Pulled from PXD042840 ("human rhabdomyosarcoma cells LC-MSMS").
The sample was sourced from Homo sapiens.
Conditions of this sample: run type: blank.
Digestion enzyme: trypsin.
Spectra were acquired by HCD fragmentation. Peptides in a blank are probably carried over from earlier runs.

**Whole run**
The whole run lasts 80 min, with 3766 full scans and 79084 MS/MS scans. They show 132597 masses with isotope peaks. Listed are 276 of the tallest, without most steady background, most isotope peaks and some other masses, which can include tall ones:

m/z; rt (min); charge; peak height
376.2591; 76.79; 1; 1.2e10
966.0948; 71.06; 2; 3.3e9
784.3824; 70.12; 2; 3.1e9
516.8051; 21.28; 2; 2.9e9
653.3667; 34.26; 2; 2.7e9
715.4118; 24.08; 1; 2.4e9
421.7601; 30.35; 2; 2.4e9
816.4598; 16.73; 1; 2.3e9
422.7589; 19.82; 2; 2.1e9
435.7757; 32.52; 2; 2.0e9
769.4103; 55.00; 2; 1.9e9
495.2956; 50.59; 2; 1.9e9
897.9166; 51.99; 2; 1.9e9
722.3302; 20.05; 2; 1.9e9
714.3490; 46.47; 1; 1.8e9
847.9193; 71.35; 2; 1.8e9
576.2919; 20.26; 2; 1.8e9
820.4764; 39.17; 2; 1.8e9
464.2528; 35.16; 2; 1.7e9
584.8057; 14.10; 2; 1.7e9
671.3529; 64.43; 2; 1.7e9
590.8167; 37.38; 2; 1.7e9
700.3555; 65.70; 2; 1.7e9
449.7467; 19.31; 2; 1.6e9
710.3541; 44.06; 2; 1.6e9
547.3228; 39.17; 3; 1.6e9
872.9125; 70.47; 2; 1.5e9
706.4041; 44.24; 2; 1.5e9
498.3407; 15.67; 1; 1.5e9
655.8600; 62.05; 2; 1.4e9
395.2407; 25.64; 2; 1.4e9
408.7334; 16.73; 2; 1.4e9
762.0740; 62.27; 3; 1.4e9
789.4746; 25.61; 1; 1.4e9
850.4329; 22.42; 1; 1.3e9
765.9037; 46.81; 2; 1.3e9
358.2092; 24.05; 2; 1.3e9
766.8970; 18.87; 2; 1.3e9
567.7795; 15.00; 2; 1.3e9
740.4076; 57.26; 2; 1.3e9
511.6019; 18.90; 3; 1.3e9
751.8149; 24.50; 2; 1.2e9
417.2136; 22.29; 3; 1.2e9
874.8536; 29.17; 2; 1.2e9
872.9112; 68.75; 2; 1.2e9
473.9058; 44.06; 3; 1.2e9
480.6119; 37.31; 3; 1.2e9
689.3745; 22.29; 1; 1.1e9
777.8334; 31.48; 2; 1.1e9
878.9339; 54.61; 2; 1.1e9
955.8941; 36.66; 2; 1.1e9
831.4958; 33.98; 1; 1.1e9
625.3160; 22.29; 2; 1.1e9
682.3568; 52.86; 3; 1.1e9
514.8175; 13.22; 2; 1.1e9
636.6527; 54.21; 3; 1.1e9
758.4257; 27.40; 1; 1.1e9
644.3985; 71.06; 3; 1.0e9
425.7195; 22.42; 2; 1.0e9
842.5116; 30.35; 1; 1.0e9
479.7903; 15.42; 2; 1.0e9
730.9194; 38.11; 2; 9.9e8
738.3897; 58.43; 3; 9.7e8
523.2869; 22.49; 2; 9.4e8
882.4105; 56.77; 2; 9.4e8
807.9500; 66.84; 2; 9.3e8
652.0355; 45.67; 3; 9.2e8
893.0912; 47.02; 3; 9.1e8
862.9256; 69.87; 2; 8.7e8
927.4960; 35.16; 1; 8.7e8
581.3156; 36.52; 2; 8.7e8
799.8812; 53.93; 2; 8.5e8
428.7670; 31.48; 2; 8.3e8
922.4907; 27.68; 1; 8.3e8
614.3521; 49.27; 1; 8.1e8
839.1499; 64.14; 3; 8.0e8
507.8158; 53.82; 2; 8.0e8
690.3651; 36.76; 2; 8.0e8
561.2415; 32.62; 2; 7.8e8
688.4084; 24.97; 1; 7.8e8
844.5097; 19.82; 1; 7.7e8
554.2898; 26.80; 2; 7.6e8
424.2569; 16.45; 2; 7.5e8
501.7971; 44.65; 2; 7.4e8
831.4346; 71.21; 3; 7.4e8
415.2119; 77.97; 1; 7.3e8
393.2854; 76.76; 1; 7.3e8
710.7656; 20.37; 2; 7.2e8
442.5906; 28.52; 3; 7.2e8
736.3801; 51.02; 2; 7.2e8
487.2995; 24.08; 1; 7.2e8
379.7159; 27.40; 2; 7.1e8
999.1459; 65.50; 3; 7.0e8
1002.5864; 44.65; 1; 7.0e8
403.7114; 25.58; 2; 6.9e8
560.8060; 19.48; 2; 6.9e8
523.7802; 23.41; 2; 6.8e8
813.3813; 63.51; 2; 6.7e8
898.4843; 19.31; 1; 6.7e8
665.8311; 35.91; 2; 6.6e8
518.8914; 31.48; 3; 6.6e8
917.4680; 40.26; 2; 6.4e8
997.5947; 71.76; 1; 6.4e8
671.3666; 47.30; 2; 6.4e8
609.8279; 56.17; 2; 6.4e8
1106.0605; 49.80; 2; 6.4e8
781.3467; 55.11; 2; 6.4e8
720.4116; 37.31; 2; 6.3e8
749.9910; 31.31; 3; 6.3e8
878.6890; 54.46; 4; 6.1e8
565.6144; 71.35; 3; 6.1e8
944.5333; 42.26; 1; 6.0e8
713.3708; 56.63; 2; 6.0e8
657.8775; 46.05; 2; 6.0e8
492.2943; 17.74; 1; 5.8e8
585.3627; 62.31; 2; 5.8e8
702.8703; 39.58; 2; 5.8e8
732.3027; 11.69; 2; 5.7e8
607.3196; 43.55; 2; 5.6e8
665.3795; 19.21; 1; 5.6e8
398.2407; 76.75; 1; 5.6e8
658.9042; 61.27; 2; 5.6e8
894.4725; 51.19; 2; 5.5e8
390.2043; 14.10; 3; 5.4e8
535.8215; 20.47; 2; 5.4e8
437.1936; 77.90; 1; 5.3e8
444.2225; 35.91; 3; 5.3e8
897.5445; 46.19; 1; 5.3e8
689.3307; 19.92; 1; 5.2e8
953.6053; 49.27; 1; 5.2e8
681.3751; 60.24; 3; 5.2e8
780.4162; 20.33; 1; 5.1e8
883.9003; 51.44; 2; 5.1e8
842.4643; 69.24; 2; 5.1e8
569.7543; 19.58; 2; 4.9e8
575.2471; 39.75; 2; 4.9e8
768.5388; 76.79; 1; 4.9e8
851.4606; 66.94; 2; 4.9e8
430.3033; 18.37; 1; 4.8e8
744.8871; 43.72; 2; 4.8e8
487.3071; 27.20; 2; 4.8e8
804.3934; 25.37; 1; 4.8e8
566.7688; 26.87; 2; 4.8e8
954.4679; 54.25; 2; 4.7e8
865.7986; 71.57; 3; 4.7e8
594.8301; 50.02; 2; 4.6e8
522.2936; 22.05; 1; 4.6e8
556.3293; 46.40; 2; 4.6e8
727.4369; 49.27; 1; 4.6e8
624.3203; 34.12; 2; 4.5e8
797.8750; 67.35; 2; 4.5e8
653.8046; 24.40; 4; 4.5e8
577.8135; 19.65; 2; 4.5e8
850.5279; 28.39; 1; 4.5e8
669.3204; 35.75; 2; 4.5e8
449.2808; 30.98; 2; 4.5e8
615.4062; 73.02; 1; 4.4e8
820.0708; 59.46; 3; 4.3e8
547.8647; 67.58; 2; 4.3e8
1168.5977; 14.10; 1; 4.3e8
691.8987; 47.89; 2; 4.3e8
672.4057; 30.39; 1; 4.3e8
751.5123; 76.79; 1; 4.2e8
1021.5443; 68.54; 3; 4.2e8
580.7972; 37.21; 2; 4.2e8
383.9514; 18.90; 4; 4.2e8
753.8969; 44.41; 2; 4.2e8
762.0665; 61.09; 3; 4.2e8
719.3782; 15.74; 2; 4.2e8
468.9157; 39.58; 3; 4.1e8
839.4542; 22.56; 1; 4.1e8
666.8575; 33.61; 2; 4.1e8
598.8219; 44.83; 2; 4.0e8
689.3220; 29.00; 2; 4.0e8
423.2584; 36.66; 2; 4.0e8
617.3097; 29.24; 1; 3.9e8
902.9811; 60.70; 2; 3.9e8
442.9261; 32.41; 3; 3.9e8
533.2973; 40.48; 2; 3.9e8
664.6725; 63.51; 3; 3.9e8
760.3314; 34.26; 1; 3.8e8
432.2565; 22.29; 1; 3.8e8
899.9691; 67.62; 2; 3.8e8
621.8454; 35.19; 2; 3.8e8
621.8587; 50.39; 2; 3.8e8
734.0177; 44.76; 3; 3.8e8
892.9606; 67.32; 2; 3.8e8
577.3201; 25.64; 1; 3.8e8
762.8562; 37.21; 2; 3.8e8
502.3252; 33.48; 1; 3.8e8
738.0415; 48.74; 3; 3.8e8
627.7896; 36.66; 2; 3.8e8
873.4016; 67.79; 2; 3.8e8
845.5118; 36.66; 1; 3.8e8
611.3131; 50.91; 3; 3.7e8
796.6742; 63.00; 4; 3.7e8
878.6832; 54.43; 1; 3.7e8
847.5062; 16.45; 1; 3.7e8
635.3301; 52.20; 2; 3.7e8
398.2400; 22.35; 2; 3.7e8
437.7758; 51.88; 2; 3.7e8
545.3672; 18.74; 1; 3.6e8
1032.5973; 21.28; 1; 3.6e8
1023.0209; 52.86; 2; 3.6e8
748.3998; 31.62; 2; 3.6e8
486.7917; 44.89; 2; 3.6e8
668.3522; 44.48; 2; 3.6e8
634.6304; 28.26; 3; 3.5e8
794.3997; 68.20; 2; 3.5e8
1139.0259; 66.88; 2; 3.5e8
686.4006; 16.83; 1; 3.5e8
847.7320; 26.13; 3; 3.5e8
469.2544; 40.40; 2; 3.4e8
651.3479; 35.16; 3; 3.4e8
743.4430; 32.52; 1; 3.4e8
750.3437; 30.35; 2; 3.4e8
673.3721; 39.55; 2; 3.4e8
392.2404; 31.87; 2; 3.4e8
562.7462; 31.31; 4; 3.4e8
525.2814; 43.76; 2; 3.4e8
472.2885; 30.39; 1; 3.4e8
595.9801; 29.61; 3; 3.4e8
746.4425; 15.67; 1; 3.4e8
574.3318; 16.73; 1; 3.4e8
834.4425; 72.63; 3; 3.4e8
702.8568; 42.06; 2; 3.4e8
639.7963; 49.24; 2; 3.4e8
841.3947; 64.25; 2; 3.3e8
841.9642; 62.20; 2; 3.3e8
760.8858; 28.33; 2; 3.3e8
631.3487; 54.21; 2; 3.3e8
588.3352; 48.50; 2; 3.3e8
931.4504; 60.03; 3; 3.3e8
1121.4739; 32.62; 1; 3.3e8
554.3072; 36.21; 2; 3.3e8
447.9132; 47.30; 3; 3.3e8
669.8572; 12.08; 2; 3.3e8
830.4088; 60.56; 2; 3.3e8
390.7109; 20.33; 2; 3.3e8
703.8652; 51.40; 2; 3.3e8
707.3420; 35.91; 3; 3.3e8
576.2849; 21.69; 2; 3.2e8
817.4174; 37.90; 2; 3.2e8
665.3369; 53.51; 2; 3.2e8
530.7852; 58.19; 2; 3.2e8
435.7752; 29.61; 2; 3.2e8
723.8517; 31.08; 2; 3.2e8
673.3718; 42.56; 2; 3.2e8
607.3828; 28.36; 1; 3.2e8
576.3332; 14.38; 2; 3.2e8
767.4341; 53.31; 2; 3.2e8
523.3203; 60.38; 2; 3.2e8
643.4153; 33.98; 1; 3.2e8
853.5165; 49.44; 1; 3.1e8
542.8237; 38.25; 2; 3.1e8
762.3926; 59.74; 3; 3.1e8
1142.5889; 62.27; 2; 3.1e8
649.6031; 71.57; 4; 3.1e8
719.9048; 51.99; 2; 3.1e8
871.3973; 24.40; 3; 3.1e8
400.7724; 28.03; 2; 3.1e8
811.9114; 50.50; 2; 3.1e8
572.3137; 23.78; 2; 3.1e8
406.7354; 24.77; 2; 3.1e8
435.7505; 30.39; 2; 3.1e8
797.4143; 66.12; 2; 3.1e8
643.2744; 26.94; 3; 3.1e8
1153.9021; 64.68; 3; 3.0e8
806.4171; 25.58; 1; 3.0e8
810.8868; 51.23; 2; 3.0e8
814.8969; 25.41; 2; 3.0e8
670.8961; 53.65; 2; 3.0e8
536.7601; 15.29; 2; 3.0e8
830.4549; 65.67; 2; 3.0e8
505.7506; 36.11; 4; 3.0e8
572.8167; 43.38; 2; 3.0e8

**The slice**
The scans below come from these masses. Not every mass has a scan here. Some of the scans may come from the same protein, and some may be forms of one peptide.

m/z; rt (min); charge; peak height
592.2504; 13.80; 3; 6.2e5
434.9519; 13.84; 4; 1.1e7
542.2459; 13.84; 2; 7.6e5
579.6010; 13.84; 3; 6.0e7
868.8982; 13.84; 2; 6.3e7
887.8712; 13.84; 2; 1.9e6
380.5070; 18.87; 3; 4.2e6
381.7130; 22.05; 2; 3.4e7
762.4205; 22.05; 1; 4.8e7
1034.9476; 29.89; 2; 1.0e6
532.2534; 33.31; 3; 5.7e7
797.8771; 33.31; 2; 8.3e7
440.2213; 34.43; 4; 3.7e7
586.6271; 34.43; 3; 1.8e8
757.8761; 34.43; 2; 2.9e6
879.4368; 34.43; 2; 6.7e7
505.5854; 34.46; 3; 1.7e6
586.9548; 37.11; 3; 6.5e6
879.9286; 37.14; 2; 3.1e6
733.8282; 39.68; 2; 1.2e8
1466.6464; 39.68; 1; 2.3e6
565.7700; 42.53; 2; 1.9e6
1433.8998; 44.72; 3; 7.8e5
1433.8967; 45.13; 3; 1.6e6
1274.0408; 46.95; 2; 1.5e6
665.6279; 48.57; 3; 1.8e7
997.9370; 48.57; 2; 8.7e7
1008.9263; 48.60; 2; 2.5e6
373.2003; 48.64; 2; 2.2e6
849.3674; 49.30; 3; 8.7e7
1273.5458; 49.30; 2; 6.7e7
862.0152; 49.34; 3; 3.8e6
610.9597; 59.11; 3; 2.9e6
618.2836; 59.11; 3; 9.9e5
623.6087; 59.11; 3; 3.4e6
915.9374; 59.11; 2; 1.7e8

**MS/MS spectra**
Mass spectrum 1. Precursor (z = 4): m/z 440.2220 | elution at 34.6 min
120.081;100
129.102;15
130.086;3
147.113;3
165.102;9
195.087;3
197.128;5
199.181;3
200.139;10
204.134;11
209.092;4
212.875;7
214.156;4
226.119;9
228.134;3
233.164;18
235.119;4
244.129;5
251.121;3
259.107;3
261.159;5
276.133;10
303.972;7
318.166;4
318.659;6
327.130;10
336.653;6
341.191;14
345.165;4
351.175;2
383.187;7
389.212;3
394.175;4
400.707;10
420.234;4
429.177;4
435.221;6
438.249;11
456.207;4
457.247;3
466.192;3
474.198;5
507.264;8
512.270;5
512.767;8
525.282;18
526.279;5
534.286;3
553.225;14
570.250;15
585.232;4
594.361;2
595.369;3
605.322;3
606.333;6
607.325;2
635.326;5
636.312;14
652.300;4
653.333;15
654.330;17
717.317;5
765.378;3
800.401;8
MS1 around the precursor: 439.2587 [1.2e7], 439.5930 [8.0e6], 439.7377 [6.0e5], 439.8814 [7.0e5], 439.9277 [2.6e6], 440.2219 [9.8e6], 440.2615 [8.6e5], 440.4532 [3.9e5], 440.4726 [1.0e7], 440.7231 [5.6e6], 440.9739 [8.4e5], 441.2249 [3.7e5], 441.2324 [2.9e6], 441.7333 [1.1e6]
Ranked matches:
  DKPDNFQLFQSPHGK (prob. 99%)
From: Serotransferrin (TF, Q29443, Bos taurus), a common contaminant
Fragment matches:
mz,ion
120.081,imm(F)
525.282,y5
233.164,internal LF-CO
129.102,y1-H2O
653.333,y6
570.250,b5
341.191,y3
553.225,b5-NH3
636.312,y6-NH3
204.134,y2
438.249,y4
327.130,internal PDN
276.133,internal FQ
400.707,y7++
226.119,b2-H2O
800.401,y7
512.767,y9-NH3++
507.264,y5-H2O
318.659,y6-NH3++
261.159,internal LF
635.326,y6-H2O
717.317,b6
512.270,y9-H2O++
474.198,internal PDNF
244.129,b2
456.207,b4
318.166,y6-H2O++
652.300,b11-NH3++
235.119,internal PH
420.234,y4-H2O
457.247,y8++
147.113,y1
195.087,internal HG
130.086,y1-NH3

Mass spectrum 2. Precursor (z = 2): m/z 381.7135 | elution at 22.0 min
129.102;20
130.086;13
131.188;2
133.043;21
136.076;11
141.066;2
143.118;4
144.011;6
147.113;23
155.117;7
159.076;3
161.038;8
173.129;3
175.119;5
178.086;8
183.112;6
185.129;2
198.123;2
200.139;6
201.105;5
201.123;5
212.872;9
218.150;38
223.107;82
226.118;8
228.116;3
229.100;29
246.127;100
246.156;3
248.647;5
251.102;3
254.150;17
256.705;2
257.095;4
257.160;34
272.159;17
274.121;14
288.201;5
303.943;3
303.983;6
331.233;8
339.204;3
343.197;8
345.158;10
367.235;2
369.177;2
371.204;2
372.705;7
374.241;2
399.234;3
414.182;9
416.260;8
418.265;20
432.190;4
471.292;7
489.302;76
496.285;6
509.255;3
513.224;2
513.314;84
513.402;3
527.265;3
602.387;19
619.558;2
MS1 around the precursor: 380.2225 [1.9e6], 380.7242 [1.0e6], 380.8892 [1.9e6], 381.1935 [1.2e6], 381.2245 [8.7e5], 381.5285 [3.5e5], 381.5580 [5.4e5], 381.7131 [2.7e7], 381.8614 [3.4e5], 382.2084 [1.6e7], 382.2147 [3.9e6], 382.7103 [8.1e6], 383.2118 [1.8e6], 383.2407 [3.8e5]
Ranked matches:
  C[+57.0215]LASIAK (prob. 99%)
From: Serotransferrin (TF, Q29443, Bos taurus), a common contaminant
Fragment matches:
mz,ion
246.127,a2
489.302,y5
218.150,y2
147.113,y1
133.043,a1
129.102,y1-H2O
418.265,y4
602.387,y6
254.150,internal LAS-H2O
272.159,internal LAS
274.121,b2
130.086,y1-NH3
345.158,b3
414.182,b4-H2O
343.197,internal ASIA
331.233,y3
471.292,y5-H2O
372.705,p-H2O++
200.139,y2-H2O
201.123,y2-NH3
432.190,b4
159.076,internal AS
527.265,b5-H2O
185.129,internal LA
141.066,internal AS-H2O

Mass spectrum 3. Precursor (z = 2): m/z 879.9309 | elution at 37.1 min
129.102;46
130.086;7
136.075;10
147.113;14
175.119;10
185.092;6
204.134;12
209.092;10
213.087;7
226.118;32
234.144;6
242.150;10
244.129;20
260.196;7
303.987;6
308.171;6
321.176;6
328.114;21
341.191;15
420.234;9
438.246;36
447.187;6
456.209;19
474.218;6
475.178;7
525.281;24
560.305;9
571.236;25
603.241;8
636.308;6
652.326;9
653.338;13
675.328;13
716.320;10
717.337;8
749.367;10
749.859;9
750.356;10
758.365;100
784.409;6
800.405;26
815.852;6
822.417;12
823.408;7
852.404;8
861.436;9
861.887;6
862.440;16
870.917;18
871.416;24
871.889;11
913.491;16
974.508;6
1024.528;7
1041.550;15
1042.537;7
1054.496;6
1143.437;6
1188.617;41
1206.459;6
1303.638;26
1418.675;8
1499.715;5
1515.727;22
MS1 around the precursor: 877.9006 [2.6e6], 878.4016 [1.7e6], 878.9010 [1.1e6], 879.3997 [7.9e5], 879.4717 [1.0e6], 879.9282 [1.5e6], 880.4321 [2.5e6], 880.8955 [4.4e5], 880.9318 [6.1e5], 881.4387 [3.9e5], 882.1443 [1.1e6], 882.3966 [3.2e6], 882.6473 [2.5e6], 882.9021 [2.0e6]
Compared with scan 1, the neutral mass is about 0.99 Da heavier. The peaks in common include that scan's b4, y1, y2, y3, y4, y5, y6 and y7. Shifted by that mass: scan 1's b5 to 571.236.
Ranked matches:
  DKPDN[+0.9840]FQLFQSPHGK (prob. 99%)
From: Serotransferrin (TF, Q29443, Bos taurus), a common contaminant
Fragment matches:
mz,ion
758.365,y13++
129.102,y1-H2O
1188.617,y10
438.246,y4
226.118,b2-H2O
800.405,y7
1303.638,y11
571.236,b5
871.416,p-NH3++
525.281,y5
1515.727,y13
328.114,internal PDN[+0.9840]
244.129,b2
456.209,b4
870.917,p-H2O++
913.491,y8
341.191,y3
1041.550,y9
147.113,y1
653.338,y6
822.417,y14++
204.134,y2
242.150,internal QL
749.367,y13-H2O++
750.356,y13-NH3++ isotope
420.234,y4-H2O
652.326,y11++
749.859,y13-NH3++
603.241,internal PDN[+0.9840]FQ
213.087,internal PD
1024.528,y9-NH3
130.086,y1-NH3
636.308,y6-NH3
185.092,internal SP

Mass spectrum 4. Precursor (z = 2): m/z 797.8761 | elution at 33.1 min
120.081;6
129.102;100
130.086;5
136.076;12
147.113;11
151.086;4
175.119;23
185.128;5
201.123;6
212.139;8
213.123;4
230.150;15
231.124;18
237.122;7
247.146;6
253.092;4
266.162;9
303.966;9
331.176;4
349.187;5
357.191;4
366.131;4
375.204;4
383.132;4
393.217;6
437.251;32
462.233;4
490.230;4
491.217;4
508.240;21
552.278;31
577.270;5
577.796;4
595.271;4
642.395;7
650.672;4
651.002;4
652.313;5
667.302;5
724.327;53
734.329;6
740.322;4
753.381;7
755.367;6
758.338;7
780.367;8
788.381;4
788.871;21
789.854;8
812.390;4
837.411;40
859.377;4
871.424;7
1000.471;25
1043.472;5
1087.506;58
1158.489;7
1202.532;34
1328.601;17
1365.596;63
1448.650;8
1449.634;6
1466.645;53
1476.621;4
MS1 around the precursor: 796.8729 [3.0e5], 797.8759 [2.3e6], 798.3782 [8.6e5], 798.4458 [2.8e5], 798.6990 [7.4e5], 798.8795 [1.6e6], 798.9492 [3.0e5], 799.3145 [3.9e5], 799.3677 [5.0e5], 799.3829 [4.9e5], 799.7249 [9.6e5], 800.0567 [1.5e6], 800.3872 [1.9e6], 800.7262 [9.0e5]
Ranked matches:
  KTYDSYLGDDYVR (prob. 99%)
From: Serotransferrin (TF, Q29443, Bos taurus), a common contaminant
Fragment matches:
mz,ion
1365.596,y11
1087.506,y9
1466.645,y12
724.327,y6
837.411,y7
1202.532,y10
437.251,y3
552.278,y4
1000.471,y8
175.119,y1
508.240,b4
788.871,p-H2O++
230.150,b2
136.076,imm(Y)
212.139,b2-H2O
871.424,b7
758.338,b6
1158.489,b10
393.217,b3
667.302,y5
1043.472,b9
740.322,b6-H2O
366.131,internal YDS
595.271,b5
491.217,b4-NH3
375.204,b3-H2O
213.123,b2-NH3
490.230,b4-H2O

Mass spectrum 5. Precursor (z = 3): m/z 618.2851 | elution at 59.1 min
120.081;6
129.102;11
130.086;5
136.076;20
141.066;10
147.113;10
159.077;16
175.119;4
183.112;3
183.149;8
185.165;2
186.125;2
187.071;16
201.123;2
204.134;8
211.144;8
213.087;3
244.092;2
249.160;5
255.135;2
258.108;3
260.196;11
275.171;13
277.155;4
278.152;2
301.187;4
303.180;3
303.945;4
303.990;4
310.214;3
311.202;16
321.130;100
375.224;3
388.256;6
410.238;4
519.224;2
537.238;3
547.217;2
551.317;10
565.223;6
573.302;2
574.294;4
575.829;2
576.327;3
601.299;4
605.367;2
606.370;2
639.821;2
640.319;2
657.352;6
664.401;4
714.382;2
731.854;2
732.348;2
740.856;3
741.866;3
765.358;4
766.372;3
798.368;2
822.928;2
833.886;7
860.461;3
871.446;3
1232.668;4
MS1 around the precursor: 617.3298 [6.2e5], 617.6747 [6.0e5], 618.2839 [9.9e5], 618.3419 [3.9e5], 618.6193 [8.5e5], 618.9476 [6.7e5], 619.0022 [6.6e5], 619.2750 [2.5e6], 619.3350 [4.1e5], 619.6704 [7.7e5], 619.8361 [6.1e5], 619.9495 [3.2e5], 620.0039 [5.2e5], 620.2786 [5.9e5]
Ranked matches:
  GEADAMSLDGGYLYIAGK with a sodium ion in place of a proton (+21.982 Da) (unlocalised) (prob. 90%)
From: Serotransferrin (TF, Q29443, Bos taurus), a common contaminant
Fragment matches:
mz,ion
136.076,imm(Y)
187.071,b2
159.077,a2
275.171,y3
129.102,y1-H2O
147.113,y1
551.317,y5
204.134,y2
833.886,y16++
388.256,y4
130.086,y1-NH3
664.401,y6
258.108,b3
740.856,y14++
186.125,y2-H2O
798.368,y15++
731.854,y14-H2O++
732.348,y14-NH3++
640.319,y12++ isotope
639.821,y12++

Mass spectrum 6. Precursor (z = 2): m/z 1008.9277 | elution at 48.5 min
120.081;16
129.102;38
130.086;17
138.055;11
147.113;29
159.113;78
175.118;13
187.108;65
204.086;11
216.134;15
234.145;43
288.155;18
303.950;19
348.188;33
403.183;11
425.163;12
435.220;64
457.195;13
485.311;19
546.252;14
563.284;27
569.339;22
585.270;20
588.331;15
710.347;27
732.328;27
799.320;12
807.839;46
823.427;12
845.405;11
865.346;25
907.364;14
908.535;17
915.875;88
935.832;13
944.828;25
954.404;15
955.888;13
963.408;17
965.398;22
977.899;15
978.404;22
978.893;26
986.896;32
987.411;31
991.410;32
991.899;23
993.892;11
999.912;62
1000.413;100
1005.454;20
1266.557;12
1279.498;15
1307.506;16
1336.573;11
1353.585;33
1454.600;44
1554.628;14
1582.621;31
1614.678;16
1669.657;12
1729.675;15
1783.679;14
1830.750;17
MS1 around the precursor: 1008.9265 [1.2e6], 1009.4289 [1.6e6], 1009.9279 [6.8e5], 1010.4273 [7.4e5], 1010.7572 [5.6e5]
Ranked matches: no reliable match

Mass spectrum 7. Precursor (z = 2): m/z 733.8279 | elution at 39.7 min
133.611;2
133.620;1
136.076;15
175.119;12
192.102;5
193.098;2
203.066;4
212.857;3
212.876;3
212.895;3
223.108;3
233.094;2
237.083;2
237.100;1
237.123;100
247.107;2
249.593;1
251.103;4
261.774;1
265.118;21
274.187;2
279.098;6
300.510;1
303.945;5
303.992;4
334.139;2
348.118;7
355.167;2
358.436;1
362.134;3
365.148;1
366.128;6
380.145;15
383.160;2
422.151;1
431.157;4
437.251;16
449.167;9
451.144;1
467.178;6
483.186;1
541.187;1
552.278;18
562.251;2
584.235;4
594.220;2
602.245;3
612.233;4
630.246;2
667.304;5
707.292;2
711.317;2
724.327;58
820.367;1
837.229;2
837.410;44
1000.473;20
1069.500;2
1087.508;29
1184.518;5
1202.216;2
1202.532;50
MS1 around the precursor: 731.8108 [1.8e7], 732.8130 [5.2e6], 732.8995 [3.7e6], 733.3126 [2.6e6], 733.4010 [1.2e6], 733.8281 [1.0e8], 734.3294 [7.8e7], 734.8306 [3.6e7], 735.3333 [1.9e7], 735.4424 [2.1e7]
Relative to scan 4, the neutral mass is about 128.10 Da lighter. Recurring here: that scan's y3, y4, y5, y6, y7, y8, y9 and y10. Shifted by that mass: that scan's b3 to 265.118 (b2 here), b4 to 380.145 (b3 here), b5 to 467.178 (b4 here), b6 to 630.246 (b5 here).
Ranked matches:
  TYDSYLGDDYVR (prob. 99%)
From: Serotransferrin (TF, Q29443, Bos taurus), a common contaminant
Fragment matches:
mz,ion
237.123,a2
724.327,y6
1202.532,y10
837.410,y7
1087.508,y9
265.118,b2
1000.473,y8
552.278,y4
437.251,y3
380.145,b3
136.076,imm(Y)
175.119,y1
449.167,b4-H2O
348.118,internal YDS-H2O
467.178,b4
279.098,internal YD
366.128,internal YDS
667.304,y5
1184.518,y10-H2O
203.066,internal DS
612.233,b5-H2O
251.103,internal SY
602.245,a5
223.108,internal SY-CO
362.134,b3-H2O
233.094,internal SY-H2O
707.292,y6-NH3
274.187,y2
1069.500,y9-H2O
630.246,b5
247.107,b2-H2O
451.144,internal GDDY

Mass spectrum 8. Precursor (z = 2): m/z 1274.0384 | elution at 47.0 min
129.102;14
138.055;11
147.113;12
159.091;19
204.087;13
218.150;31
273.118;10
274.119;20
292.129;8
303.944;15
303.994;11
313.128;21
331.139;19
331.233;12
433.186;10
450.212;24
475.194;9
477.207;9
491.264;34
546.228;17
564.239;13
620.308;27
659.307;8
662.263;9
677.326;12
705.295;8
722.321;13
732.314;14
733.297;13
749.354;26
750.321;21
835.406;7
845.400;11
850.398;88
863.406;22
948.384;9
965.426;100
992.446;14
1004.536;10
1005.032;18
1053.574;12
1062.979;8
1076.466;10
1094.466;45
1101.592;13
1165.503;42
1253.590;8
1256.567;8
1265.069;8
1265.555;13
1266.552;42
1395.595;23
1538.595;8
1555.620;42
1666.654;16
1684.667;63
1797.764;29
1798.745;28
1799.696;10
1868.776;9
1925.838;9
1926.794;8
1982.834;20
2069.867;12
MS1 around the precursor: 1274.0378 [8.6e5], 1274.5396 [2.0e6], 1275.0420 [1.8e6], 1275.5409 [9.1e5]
Ranked matches:
  WSGFSGGAIEC[+57.0215]ETAEN[+0.9840]TEEC[+57.0215]IAK (prob. 99%)
From: Serotransferrin (TF, Q29443, Bos taurus), a common contaminant
Fragment matches:
mz,ion
965.426,y8
850.398,y7
1684.667,y14
1094.466,y9
1266.552,y11
1555.620,y13
1165.503,y10
491.264,y4
218.150,y2
1797.764,y15
620.308,y5
749.354,y6
1395.595,y12
863.406,b9
750.321,b8
313.128,b3-H2O
1982.834,y18
274.119,b2
159.091,imm(W)
331.139,b3
1666.654,y14-H2O
732.314,b8-H2O
992.446,b10
129.102,y1-H2O
722.321,a8
331.233,y3
147.113,y1
2069.867,y19
845.400,b9-H2O
1076.466,y9-H2O
273.118,internal SGGA
1868.776,y16
292.129,internal SGF
1538.595,y13-NH3
835.406,a9

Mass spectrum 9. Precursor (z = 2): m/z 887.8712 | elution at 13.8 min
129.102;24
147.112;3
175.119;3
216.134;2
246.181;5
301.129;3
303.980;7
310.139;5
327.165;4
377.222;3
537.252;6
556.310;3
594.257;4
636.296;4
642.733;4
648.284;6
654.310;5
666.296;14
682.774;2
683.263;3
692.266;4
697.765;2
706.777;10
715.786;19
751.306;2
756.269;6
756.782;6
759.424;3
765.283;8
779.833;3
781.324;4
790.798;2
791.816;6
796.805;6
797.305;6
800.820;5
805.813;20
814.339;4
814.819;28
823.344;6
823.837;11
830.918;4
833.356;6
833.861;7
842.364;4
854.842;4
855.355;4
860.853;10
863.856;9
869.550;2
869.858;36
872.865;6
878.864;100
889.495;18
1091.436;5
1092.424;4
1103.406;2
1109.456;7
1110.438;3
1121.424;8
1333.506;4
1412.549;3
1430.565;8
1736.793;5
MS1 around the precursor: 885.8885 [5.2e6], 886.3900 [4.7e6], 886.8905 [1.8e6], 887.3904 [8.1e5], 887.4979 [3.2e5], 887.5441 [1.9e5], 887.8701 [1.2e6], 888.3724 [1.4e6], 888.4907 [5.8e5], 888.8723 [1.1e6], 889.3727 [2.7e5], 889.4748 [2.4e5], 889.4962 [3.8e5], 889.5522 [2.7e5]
Ranked matches:
  ESKPPDSSKDEC[+57.0215]MVK, carrying a calcium ion in place of two protons (+37.947 Da) at an undetermined site (prob. 90%)
From: Serotransferrin (TF, Q29443, Bos taurus), a common contaminant
Fragment matches:
mz,ion
878.864,p-H2O++
814.819,b14++
129.102,y1-H2O
805.813,b14-H2O++
715.786,y12++
666.296,y5
706.777,y12-H2O++
765.283,b13++
1430.565,y12
1109.456,b10
823.344,y14++
537.252,y4
756.269,b13-H2O++
648.284,y5-H2O
1091.436,b10-H2O
246.181,y2
814.339,y14-H2O++
1333.506,y11
327.165,b3-H2O
781.324,y6
1092.424,b10-NH3
692.266,b6
147.112,y1
377.222,y3
1412.549,y12-H2O
779.833,y13++
216.134,internal SK

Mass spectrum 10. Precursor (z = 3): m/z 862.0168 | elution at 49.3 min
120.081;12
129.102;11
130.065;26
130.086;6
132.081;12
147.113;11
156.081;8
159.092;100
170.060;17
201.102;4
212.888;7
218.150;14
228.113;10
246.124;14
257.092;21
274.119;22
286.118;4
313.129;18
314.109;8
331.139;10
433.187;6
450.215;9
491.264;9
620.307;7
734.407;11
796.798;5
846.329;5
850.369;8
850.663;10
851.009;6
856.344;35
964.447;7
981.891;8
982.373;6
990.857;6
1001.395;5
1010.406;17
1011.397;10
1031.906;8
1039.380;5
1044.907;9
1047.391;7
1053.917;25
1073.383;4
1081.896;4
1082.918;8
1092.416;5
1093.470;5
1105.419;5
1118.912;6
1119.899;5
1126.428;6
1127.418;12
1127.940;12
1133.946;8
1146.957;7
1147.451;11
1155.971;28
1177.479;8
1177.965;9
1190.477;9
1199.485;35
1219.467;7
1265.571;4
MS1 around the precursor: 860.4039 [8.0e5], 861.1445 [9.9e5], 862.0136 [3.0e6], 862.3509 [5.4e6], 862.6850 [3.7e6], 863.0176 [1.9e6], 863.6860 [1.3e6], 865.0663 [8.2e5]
Relative to scan 8, this peptide measures about 36.97 Da heavier. Recurring here: that scan's b2, b3, y1, y2, y4 and y5.
Ranked matches:
  WSGFSGGAIEC[+57.0215]ETAENTEEC[+57.0215]IAK and a calcium ion in place of two protons (+37.947 Da), position not fixed by the fragments (prob. 90%)
From: Serotransferrin (TF, Q29443, Bos taurus), a common contaminant
Fragment matches:
mz,ion
159.092,imm(W)
856.344,p-NH3+++
1199.485,y22++
1155.971,y21++
1053.917,y19++
274.119,b2
313.129,b3-H2O
1010.406,y18++
246.124,a2
218.150,y2
120.081,imm(F)
1147.451,y21-NH3++
147.113,y1
129.102,y1-H2O
331.139,b3
491.264,y4
1190.477,y22-H2O++
1044.907,y19-H2O++
981.891,y17++
620.307,y5
1146.957,y21-H2O++
964.447,y8
130.086,y1-NH3
1093.470,y9
796.798,y13++
1001.395,y18-H2O++
1265.571,y11

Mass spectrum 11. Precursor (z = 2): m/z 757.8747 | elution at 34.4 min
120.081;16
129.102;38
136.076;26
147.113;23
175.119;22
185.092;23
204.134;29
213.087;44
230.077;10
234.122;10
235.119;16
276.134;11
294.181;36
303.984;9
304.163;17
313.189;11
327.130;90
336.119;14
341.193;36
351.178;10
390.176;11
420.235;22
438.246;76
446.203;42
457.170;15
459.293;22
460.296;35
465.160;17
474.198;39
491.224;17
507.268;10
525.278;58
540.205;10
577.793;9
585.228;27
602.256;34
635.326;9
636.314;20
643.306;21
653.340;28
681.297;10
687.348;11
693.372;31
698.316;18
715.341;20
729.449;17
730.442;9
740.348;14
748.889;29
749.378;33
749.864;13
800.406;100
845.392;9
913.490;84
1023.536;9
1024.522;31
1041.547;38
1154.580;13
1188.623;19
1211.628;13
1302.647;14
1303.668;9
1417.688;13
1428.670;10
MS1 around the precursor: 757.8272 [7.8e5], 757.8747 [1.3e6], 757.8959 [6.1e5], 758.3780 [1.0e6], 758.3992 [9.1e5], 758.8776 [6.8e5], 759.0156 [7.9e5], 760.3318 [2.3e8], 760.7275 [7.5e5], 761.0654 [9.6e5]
Relative to scan 1, this peptide measures about 243.12 Da lighter. Shared peaks include scan 1's y1, y2, y3, y4, y5, y6 and y7. Shifted by that mass: that scan's b4 to 213.087 (b2 here), b5 to 327.130 (b3 here), b6 to 474.198 (b4 here).
Ranked matches:
  PDNFQLFQSPHGK (prob. 99%)
From: Serotransferrin (TF, Q29443, Bos taurus), a common contaminant
Fragment matches:
mz,ion
800.406,y7
327.130,b3
913.490,y8
438.246,y4
525.278,y5
213.087,b2
446.203,a4
474.198,b4
129.102,y1-H2O
1041.547,y9
341.193,y3
602.256,b5
1024.522,y9-NH3
204.134,y2
653.340,y6
585.228,b5-NH3
185.092,a2
147.113,y1
420.235,y4-H2O
715.341,b6
636.314,y6-NH3
1188.623,y10
698.316,b6-NH3
120.081,imm(F)
235.119,internal PH
457.170,b4-NH3
1302.647,y11
1417.688,y12
390.176,internal NFQ
276.134,internal FQ
687.348,a6
230.077,internal DN
507.268,y5-H2O
635.326,y6-H2O
1023.536,y9-H2O

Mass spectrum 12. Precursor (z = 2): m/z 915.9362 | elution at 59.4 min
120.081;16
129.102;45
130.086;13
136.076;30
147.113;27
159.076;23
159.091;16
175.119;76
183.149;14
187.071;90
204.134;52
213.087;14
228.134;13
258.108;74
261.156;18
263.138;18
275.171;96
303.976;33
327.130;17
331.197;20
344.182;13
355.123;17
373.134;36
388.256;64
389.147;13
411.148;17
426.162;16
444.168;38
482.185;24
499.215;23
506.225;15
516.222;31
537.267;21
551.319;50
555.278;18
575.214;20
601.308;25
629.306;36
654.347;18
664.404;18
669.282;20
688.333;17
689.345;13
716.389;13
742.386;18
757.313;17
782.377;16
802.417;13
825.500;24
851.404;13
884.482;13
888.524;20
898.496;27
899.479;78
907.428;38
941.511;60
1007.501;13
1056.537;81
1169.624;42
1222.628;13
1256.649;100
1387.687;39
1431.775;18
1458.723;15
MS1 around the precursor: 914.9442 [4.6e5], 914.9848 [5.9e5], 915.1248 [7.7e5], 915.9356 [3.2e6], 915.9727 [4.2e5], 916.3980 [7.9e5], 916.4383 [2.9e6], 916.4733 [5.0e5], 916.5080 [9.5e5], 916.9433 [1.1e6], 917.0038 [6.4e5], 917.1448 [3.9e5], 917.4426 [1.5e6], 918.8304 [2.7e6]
Compared with scan 5, the neutral mass is about 21.98 Da lighter. The peaks in common include scan 5's b2, b3, y1, y2, y3, y4, y5 and y6.
Ranked matches:
  GEADAMSLDGGYLYIAGK (prob. 99%)
From: Serotransferrin (TF, Q29443, Bos taurus), a common contaminant
Fragment matches:
mz,ion
1256.649,y12
275.171,y3
187.071,b2
1056.537,y10
258.108,b3
388.256,y4
941.511,y9
204.134,y2
551.319,y5
129.102,y1-H2O
1169.624,y11
1387.687,y13
444.168,b5
907.428,p-NH3++
373.134,b4
136.076,imm(Y)
147.113,y1
159.076,a2
575.214,b6
664.404,y6
757.313,b8-H2O
355.123,b4-H2O
426.162,b5-H2O
1458.723,y14
389.147,internal ADAM
884.482,y8
130.086,y1-NH3

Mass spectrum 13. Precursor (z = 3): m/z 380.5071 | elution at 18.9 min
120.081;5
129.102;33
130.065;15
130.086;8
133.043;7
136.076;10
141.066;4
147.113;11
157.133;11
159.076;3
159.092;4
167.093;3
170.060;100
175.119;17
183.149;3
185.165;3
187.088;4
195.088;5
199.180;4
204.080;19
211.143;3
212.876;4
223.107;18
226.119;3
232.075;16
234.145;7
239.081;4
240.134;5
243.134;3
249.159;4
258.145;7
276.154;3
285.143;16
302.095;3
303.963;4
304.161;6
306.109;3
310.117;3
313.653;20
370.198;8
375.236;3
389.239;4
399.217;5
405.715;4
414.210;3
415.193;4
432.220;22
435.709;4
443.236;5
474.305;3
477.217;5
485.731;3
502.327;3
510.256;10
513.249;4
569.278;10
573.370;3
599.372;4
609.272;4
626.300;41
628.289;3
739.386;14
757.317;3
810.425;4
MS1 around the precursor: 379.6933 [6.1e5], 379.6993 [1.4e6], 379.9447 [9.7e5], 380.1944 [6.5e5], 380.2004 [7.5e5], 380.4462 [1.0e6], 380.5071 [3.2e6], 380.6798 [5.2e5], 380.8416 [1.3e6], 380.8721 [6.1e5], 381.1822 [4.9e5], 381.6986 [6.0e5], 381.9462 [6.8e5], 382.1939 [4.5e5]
Ranked matches: unidentified

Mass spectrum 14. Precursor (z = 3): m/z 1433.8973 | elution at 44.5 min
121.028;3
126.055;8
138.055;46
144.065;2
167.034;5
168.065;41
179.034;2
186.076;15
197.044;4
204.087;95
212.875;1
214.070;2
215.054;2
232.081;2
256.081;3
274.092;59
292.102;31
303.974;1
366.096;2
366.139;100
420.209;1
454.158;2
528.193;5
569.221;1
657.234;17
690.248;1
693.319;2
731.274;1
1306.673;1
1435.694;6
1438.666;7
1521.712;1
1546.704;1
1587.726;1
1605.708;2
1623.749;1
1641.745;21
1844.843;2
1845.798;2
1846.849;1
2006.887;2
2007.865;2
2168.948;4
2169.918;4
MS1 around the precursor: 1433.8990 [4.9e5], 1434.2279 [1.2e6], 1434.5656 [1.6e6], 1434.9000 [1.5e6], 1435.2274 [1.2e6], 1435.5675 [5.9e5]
Ranked matches: unassigned

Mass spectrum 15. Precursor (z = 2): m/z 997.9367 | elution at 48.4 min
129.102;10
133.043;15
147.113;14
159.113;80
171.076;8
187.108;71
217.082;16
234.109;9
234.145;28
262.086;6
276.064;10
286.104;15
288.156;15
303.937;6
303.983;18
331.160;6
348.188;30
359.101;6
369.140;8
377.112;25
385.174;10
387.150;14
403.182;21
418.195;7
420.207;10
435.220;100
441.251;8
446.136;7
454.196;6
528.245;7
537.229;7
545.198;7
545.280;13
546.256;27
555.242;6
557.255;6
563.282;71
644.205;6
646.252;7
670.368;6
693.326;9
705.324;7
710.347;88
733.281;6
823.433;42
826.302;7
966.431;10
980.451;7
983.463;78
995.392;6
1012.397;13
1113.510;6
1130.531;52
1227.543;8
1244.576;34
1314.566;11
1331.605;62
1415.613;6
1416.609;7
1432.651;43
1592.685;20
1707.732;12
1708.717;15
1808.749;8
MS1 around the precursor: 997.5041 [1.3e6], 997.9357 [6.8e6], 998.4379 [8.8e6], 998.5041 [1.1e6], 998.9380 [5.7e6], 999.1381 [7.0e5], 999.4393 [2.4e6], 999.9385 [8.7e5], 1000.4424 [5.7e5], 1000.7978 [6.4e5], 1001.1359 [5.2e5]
Ranked matches:
  SVTDC[+57.0215]TSNFC[+57.0215]LFQSNSK (prob. 99%)
From: Serotransferrin (TF, Q29443, Bos taurus), a common contaminant
Fragment matches:
mz,ion
435.220,y4
710.347,y6
159.113,a2
983.463,y8
563.282,y5
187.108,b2
1331.605,y11
1130.531,y9
1432.651,y12
823.433,y7
1244.576,y10
348.188,y3
234.145,y2
546.256,y5-NH3
377.112,internal TDC[+57.0215]
403.182,b4
1592.685,y13
217.082,internal TD
288.156,b3
133.043,imm(C(cam))
147.113,y1
1012.397,b9
385.174,b4-H2O
276.064,internal DC[+57.0215]
129.102,y1-H2O
966.431,y8-NH3
693.326,y6-NH3
1227.543,y10-NH3
1808.749,y15
418.195,y4-NH3
646.252,b6-H2O
545.198,b5-H2O
359.101,internal TDC[+57.0215]-H2O
733.281,b7-H2O
331.160,y3-NH3
557.255,y9-NH3++
1113.510,y9-NH3
262.086,internal C[+57.0215]T

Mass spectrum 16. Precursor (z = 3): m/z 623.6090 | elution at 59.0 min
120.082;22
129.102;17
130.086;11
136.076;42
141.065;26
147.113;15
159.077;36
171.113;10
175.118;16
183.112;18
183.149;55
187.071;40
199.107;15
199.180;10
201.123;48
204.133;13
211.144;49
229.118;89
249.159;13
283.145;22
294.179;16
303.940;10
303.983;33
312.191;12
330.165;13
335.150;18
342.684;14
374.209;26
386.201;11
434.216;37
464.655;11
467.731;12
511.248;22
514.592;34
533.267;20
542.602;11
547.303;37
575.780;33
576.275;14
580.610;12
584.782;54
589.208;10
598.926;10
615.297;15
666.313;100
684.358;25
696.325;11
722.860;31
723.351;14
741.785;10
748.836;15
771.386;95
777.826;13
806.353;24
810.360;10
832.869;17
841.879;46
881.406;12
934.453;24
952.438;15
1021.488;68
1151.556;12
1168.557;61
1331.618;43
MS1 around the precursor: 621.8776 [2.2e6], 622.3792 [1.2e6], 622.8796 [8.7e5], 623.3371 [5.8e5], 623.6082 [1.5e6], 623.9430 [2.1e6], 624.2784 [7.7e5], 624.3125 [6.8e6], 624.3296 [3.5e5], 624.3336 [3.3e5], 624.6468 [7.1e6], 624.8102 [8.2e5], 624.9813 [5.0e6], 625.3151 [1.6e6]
Ranked matches:
  GEADAMSLDGGYLYIAGK, carrying a calcium ion in place of two protons (+37.947 Da) at an undetermined site (prob. 40%)
  something unlisted (prob. 60%)
From: Serotransferrin (TF, Q29443, Bos taurus), a common contaminant, if the peptide is right
Fragment matches:
mz,ion
841.879,y16++
136.076,imm(Y)
187.071,b2
159.077,a2
806.353,y15++
129.102,y1-H2O
832.869,y16-H2O++
147.113,y1
748.836,y14++
204.133,y2
130.086,y1-NH3

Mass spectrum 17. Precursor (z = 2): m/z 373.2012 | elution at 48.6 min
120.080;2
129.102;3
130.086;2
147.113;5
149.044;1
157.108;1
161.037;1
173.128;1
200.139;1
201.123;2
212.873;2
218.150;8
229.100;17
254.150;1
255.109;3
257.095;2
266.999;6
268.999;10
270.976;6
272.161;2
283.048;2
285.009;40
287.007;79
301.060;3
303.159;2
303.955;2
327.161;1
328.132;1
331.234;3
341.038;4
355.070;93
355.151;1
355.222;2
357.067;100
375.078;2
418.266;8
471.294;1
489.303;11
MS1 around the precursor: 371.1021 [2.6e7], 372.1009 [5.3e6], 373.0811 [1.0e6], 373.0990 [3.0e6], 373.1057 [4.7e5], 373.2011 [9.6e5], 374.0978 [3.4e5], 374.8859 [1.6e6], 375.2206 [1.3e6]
Ranked matches:
  C[+39.9949]LASIAK (prob. 40%)
  something unlisted (prob. 60%)
From: Serotransferrin (TF, Q29443, Bos taurus), a common contaminant, if the peptide is right
Fragment matches:
mz,ion
229.100,a2
489.303,y5
218.150,y2
418.266,y4
147.113,y1
129.102,y1-H2O
331.234,y3
201.123,y2-NH3
130.086,y1-NH3
257.095,b2
471.294,y5-H2O
200.139,y2-H2O
328.132,b3

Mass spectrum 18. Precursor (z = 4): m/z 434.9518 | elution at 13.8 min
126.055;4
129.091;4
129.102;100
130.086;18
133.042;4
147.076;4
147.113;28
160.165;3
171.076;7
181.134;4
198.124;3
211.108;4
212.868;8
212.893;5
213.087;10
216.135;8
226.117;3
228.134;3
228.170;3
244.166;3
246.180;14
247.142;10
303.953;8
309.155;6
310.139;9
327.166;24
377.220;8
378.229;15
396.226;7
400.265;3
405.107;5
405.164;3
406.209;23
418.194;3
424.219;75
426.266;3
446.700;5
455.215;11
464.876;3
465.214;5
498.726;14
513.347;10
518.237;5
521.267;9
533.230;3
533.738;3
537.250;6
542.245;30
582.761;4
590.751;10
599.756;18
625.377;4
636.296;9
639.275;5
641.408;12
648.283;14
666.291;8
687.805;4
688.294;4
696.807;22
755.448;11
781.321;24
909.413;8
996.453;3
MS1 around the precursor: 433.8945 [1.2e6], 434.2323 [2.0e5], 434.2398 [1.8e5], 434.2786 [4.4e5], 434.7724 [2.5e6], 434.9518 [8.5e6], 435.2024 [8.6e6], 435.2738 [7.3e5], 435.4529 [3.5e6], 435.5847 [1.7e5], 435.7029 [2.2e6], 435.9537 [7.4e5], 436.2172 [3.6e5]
Against scan 9, this peptide measures about 37.95 Da lighter. Recurring here: that scan's y1, y2, y3, y4, y5 and y6. Shifted by that mass, divided by the ion's charge: scan 9's y12++ to 696.807.
Ranked matches:
  ESKPPDSSKDEC[+57.0215]MVK (prob. 99%)
From: Serotransferrin (TF, Q29443, Bos taurus), a common contaminant
Fragment matches:
mz,ion
129.102,y1-H2O
424.219,b4-H2O
542.245,y9++
147.113,y1
781.321,y6
327.166,b3-H2O
696.807,y12++
599.756,y10++
130.086,y1-NH3
648.283,y11++
246.180,y2
498.726,y8++
455.215,y7++
213.087,internal PD
590.751,y10-H2O++
636.296,b6-H2O
310.139,internal PPD
521.267,b5-H2O
377.220,y3
666.291,y5
909.413,y7
216.135,internal SK
537.250,y4
446.700,y7-NH3++
639.275,y11-H2O++
405.107,internal DEC[+57.0215]
465.214,y12+++ isotope
687.805,y12-H2O++
133.042,imm(C(cam))
688.294,y12-NH3++
533.230,y9-H2O++
996.453,y8
464.876,y12+++
228.170,y2-H2O
198.124,internal SK-H2O
418.194,internal DSSK
Further peaks fit a co-eluting peptide: INQLRPK, charge 2, m/z 434.77; its peaks: b2 228.134, y2 244.166, y3 400.265, y4 513.347, b5 625.377, y5 641.408, y6 755.448

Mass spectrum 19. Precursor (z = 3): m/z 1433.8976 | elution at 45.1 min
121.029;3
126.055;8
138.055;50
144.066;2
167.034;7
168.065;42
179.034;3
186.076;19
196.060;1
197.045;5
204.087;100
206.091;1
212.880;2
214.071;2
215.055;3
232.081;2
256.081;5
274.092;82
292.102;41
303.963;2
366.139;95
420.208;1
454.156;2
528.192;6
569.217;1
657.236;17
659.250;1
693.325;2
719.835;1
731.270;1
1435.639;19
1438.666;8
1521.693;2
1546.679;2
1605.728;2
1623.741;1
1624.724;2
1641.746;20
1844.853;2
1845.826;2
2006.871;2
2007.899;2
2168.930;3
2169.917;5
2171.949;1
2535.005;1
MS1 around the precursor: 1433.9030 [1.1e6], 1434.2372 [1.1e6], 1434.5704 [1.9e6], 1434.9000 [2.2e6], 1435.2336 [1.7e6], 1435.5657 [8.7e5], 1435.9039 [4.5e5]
Ranked matches: no confident match

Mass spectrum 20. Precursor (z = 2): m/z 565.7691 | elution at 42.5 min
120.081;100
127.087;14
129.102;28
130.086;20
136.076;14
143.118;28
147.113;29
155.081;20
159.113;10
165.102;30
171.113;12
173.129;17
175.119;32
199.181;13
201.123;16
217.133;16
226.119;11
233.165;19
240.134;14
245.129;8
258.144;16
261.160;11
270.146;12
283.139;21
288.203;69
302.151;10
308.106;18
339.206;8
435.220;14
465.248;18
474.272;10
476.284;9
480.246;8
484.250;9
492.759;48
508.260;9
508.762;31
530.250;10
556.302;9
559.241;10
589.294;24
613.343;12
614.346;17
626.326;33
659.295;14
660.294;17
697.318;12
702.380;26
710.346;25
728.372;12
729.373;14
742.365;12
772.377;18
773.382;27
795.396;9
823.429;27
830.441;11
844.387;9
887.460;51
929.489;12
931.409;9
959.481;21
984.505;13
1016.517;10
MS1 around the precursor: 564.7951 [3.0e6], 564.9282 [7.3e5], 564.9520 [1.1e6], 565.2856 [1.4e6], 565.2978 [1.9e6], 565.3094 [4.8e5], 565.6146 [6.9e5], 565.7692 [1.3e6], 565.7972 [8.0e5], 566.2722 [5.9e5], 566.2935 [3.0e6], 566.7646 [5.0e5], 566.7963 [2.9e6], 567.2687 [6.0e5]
Compared with scan 15, this peptide measures about 864.34 Da lighter. Shared peaks include that scan's y1, y4, y6 and y7.
Ranked matches:
  FC[+57.0215]LFQSNSK (prob. 75%)
  something unlisted (prob. 25%)
From: Serotransferrin (TF, Q29443, Bos taurus), a common contaminant, if the peptide is right
Fragment matches:
mz,ion
120.081,imm(F)
147.113,y1
129.102,y1-H2O
823.429,y7
710.346,y6
130.086,y1-NH3
308.106,b2
435.220,y4

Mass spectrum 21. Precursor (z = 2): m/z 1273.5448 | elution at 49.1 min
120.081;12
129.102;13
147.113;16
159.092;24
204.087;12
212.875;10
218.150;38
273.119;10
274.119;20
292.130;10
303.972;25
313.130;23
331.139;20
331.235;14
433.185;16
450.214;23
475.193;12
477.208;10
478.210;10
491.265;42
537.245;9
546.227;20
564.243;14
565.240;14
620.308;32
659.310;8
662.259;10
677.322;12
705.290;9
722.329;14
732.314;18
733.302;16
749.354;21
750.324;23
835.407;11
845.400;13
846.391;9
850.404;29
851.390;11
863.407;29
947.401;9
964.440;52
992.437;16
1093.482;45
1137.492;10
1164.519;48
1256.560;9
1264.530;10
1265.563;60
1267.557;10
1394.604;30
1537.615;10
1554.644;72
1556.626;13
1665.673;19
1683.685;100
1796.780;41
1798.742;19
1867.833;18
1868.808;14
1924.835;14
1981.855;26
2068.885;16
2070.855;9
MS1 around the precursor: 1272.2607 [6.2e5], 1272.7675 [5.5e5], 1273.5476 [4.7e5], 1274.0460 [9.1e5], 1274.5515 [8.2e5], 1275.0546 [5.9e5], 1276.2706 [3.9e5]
Compared with scan 8, the neutral mass is about 0.99 Da lighter. Shared peaks include that scan's b10, y1, y2, y3, y4, y5, y6 and y7. Shifted by that mass: that scan's y8 to 964.440, y9 to 1093.482, y10 to 1164.519, y11 to 1265.563, y12 to 1394.604.
Ranked matches:
  WSGFSGGAIEC[+57.0215]ETAENTEEC[+57.0215]IAK (prob. 99%)
From: Serotransferrin (TF, Q29443, Bos taurus), a common contaminant
Fragment matches:
mz,ion
1683.685,y14
1554.644,y13
1265.563,y11
964.440,y8
1164.519,y10
1093.482,y9
491.265,y4
1796.780,y15
218.150,y2
620.308,y5
1394.604,y12
863.407,b9
850.404,y7
1981.855,y18
159.092,imm(W)
450.214,a4
750.324,b8
313.130,b3-H2O
749.354,y6
331.139,b3
274.119,b2
1665.673,y14-H2O
1867.833,y16
732.314,b8-H2O
992.437,b10
147.113,y1
2068.885,y19
565.240,b5
331.235,y3
1924.835,y17
722.329,a8
129.102,y1-H2O
845.400,b9-H2O
120.081,imm(F)
835.407,a9
273.119,internal SGGA
1537.615,y13-NH3
478.210,b4
292.130,internal SGF
1264.530,p-H2O++
537.245,a5
947.401,y8-NH3

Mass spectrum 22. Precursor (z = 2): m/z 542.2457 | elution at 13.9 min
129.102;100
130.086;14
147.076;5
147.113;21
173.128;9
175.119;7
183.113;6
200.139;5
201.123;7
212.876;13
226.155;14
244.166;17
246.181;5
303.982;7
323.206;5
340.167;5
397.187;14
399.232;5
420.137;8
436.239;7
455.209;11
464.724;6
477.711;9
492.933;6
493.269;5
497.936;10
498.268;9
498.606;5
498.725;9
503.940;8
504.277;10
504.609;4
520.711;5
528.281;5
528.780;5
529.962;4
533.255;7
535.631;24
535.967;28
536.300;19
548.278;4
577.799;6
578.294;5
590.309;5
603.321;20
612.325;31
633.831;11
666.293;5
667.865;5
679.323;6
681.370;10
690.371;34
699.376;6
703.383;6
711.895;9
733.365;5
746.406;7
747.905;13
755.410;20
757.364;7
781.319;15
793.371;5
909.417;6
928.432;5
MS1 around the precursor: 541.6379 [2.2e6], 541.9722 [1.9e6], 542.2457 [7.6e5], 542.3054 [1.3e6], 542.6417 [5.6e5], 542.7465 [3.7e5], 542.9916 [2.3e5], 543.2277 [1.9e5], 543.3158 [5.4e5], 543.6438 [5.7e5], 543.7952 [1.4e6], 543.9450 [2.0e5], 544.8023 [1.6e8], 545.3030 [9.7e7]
Against scan 18, this peptide measures about 653.30 Da lighter. The two peak together, so the shorter may have broken off the longer in the ion source. Recurring here: that scan's y1, y2, y5, y6, y7, y7++ and y8++.
Ranked matches:
  SSKDEC[+57.0215]MVK (prob. 90%)
From: Serotransferrin (TF, Q29443, Bos taurus), a common contaminant
Fragment matches:
mz,ion
129.102,y1-H2O
147.113,y1
781.319,y6
130.086,y1-NH3
455.209,y7++
498.725,y8++
909.417,y7
147.076,a2
666.293,y5
246.181,y2

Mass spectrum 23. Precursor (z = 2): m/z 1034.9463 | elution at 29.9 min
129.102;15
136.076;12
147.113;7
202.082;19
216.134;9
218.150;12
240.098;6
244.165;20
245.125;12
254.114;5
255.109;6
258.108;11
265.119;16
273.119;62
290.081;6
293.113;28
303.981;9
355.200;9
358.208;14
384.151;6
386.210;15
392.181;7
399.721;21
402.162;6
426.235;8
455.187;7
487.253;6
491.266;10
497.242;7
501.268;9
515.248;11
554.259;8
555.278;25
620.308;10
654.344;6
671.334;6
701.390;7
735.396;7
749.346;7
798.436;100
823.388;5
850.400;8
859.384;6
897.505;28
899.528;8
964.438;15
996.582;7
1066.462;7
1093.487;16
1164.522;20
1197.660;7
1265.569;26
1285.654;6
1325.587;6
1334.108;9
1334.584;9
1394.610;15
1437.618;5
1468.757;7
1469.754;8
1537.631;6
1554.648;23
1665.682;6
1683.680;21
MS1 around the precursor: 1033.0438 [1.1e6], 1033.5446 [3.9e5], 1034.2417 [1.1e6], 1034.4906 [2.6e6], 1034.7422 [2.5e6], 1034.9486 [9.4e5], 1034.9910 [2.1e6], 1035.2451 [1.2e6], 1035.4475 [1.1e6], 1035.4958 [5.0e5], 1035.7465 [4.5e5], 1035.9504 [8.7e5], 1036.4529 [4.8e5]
Compared with scan 21, the neutral mass is about 477.20 Da lighter. Recurring here: that scan's y7, y8, y9, y10, y11, y12, y13 and y14. Shifted by that mass: scan 21's b8 to 273.119 (b4 here), b10 to 515.248 (b6 here).
Ranked matches:
  SGGAIEC[+57.0215]ETAENTEEC[+57.0215]IAK (prob. 99%)
From: Serotransferrin (TF, Q29443, Bos taurus), a common contaminant
Fragment matches:
mz,ion
273.119,b4
1265.569,y11
1554.648,y13
1683.680,y14
1164.522,y10
202.082,b3
1093.487,y9
129.102,y1-H2O
1394.610,y12
964.438,y8
245.125,a4
218.150,y2
515.248,b6
491.266,y4
620.308,y5
850.400,y7
147.113,y1
749.346,y6
497.242,b6-H2O
255.109,b4-H2O
1665.682,y14-H2O
487.253,a6
1537.631,y13-NH3

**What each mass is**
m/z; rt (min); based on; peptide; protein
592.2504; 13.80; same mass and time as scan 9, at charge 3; ESKPPDSSKDEC[+57.0215]MVK + a calcium ion in place of two protons (+37.947 Da) (site open); TF of Bos taurus, a contaminant
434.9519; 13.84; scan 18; ESKPPDSSKDEC[+57.0215]MVK; TF of Bos taurus, a contaminant
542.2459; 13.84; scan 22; SSKDEC[+57.0215]MVK; TF of Bos taurus, a contaminant
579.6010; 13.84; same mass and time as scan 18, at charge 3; ESKPPDSSKDEC[+57.0215]MVK; TF of Bos taurus, a contaminant
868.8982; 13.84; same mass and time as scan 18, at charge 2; ESKPPDSSKDEC[+57.0215]MVK; TF of Bos taurus, a contaminant
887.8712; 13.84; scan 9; ESKPPDSSKDEC[+57.0215]MVK with a calcium ion in place of two protons (+37.947 Da); the site is not settled; TF of Bos taurus, a contaminant
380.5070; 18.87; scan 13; no label; -
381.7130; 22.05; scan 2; C[+57.0215]LASIAK; TF of Bos taurus, a contaminant
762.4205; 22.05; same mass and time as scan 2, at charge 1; C[+57.0215]LASIAK; TF of Bos taurus, a contaminant
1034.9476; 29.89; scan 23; SGGAIEC[+57.0215]ETAENTEEC[+57.0215]IAK; TF of Bos taurus, a contaminant
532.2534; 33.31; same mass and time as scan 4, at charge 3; KTYDSYLGDDYVR; TF of Bos taurus, a contaminant
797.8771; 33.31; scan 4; KTYDSYLGDDYVR; TF of Bos taurus, a contaminant
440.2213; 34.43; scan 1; DKPDNFQLFQSPHGK; TF of Bos taurus, a contaminant
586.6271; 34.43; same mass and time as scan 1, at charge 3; DKPDNFQLFQSPHGK; TF of Bos taurus, a contaminant
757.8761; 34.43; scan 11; PDNFQLFQSPHGK; TF of Bos taurus, a contaminant
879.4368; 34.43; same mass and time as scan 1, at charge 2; DKPDNFQLFQSPHGK; TF of Bos taurus, a contaminant
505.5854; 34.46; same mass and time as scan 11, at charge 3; PDNFQLFQSPHGK; TF of Bos taurus, a contaminant
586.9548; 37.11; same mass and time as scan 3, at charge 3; DKPDN[+0.9840]FQLFQSPHGK; TF of Bos taurus, a contaminant
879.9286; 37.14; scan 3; DKPDN[+0.9840]FQLFQSPHGK; TF of Bos taurus, a contaminant
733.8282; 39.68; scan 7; TYDSYLGDDYVR; TF of Bos taurus, a contaminant
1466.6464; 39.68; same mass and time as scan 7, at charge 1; TYDSYLGDDYVR; TF of Bos taurus, a contaminant
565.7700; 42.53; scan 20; FC[+57.0215]LFQSNSK (uncertain); TF of Bos taurus, a contaminant, if the peptide is right
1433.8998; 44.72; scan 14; no label; -
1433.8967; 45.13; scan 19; no label; -
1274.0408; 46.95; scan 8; WSGFSGGAIEC[+57.0215]ETAEN[+0.9840]TEEC[+57.0215]IAK; TF of Bos taurus, a contaminant
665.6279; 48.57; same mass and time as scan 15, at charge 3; SVTDC[+57.0215]TSNFC[+57.0215]LFQSNSK; TF of Bos taurus, a contaminant
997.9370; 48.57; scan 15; SVTDC[+57.0215]TSNFC[+57.0215]LFQSNSK; TF of Bos taurus, a contaminant
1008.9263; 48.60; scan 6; no label; -
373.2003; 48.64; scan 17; C[+39.9949]LASIAK (only a guess); TF of Bos taurus, a contaminant, if the peptide is right
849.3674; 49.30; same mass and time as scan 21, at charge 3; WSGFSGGAIEC[+57.0215]ETAENTEEC[+57.0215]IAK; TF of Bos taurus, a contaminant
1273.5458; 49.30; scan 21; WSGFSGGAIEC[+57.0215]ETAENTEEC[+57.0215]IAK; TF of Bos taurus, a contaminant
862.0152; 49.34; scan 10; WSGFSGGAIEC[+57.0215]ETAENTEEC[+57.0215]IAK with a calcium ion in place of two protons (+37.947 Da) (unlocalised); TF of Bos taurus, a contaminant
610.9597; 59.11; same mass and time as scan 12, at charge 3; GEADAMSLDGGYLYIAGK; TF of Bos taurus, a contaminant
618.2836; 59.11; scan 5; GEADAMSLDGGYLYIAGK, carrying a sodium ion in place of a proton (+21.982 Da) at an undetermined site; TF of Bos taurus, a contaminant
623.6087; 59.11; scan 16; GEADAMSLDGGYLYIAGK + a calcium ion in place of two protons (+37.947 Da) (site open) (only a guess); TF of Bos taurus, a contaminant, if the peptide is right
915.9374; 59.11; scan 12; GEADAMSLDGGYLYIAGK; TF of Bos taurus, a contaminant

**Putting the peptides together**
- Scans 1, 2, 3, 4, 5, 7, 8, 9, 10, 11, 12, 15, 18, 21, 22 and 23: 11 peptides of Serotransferrin (TF, Q29443, Bos taurus), a common contaminant. These scans cover residues 300-314, 351-365, 380-402, 406-423, 637-653 and 663-682 of its 704 residues. Scans 16, 17 and 20 may belong here too.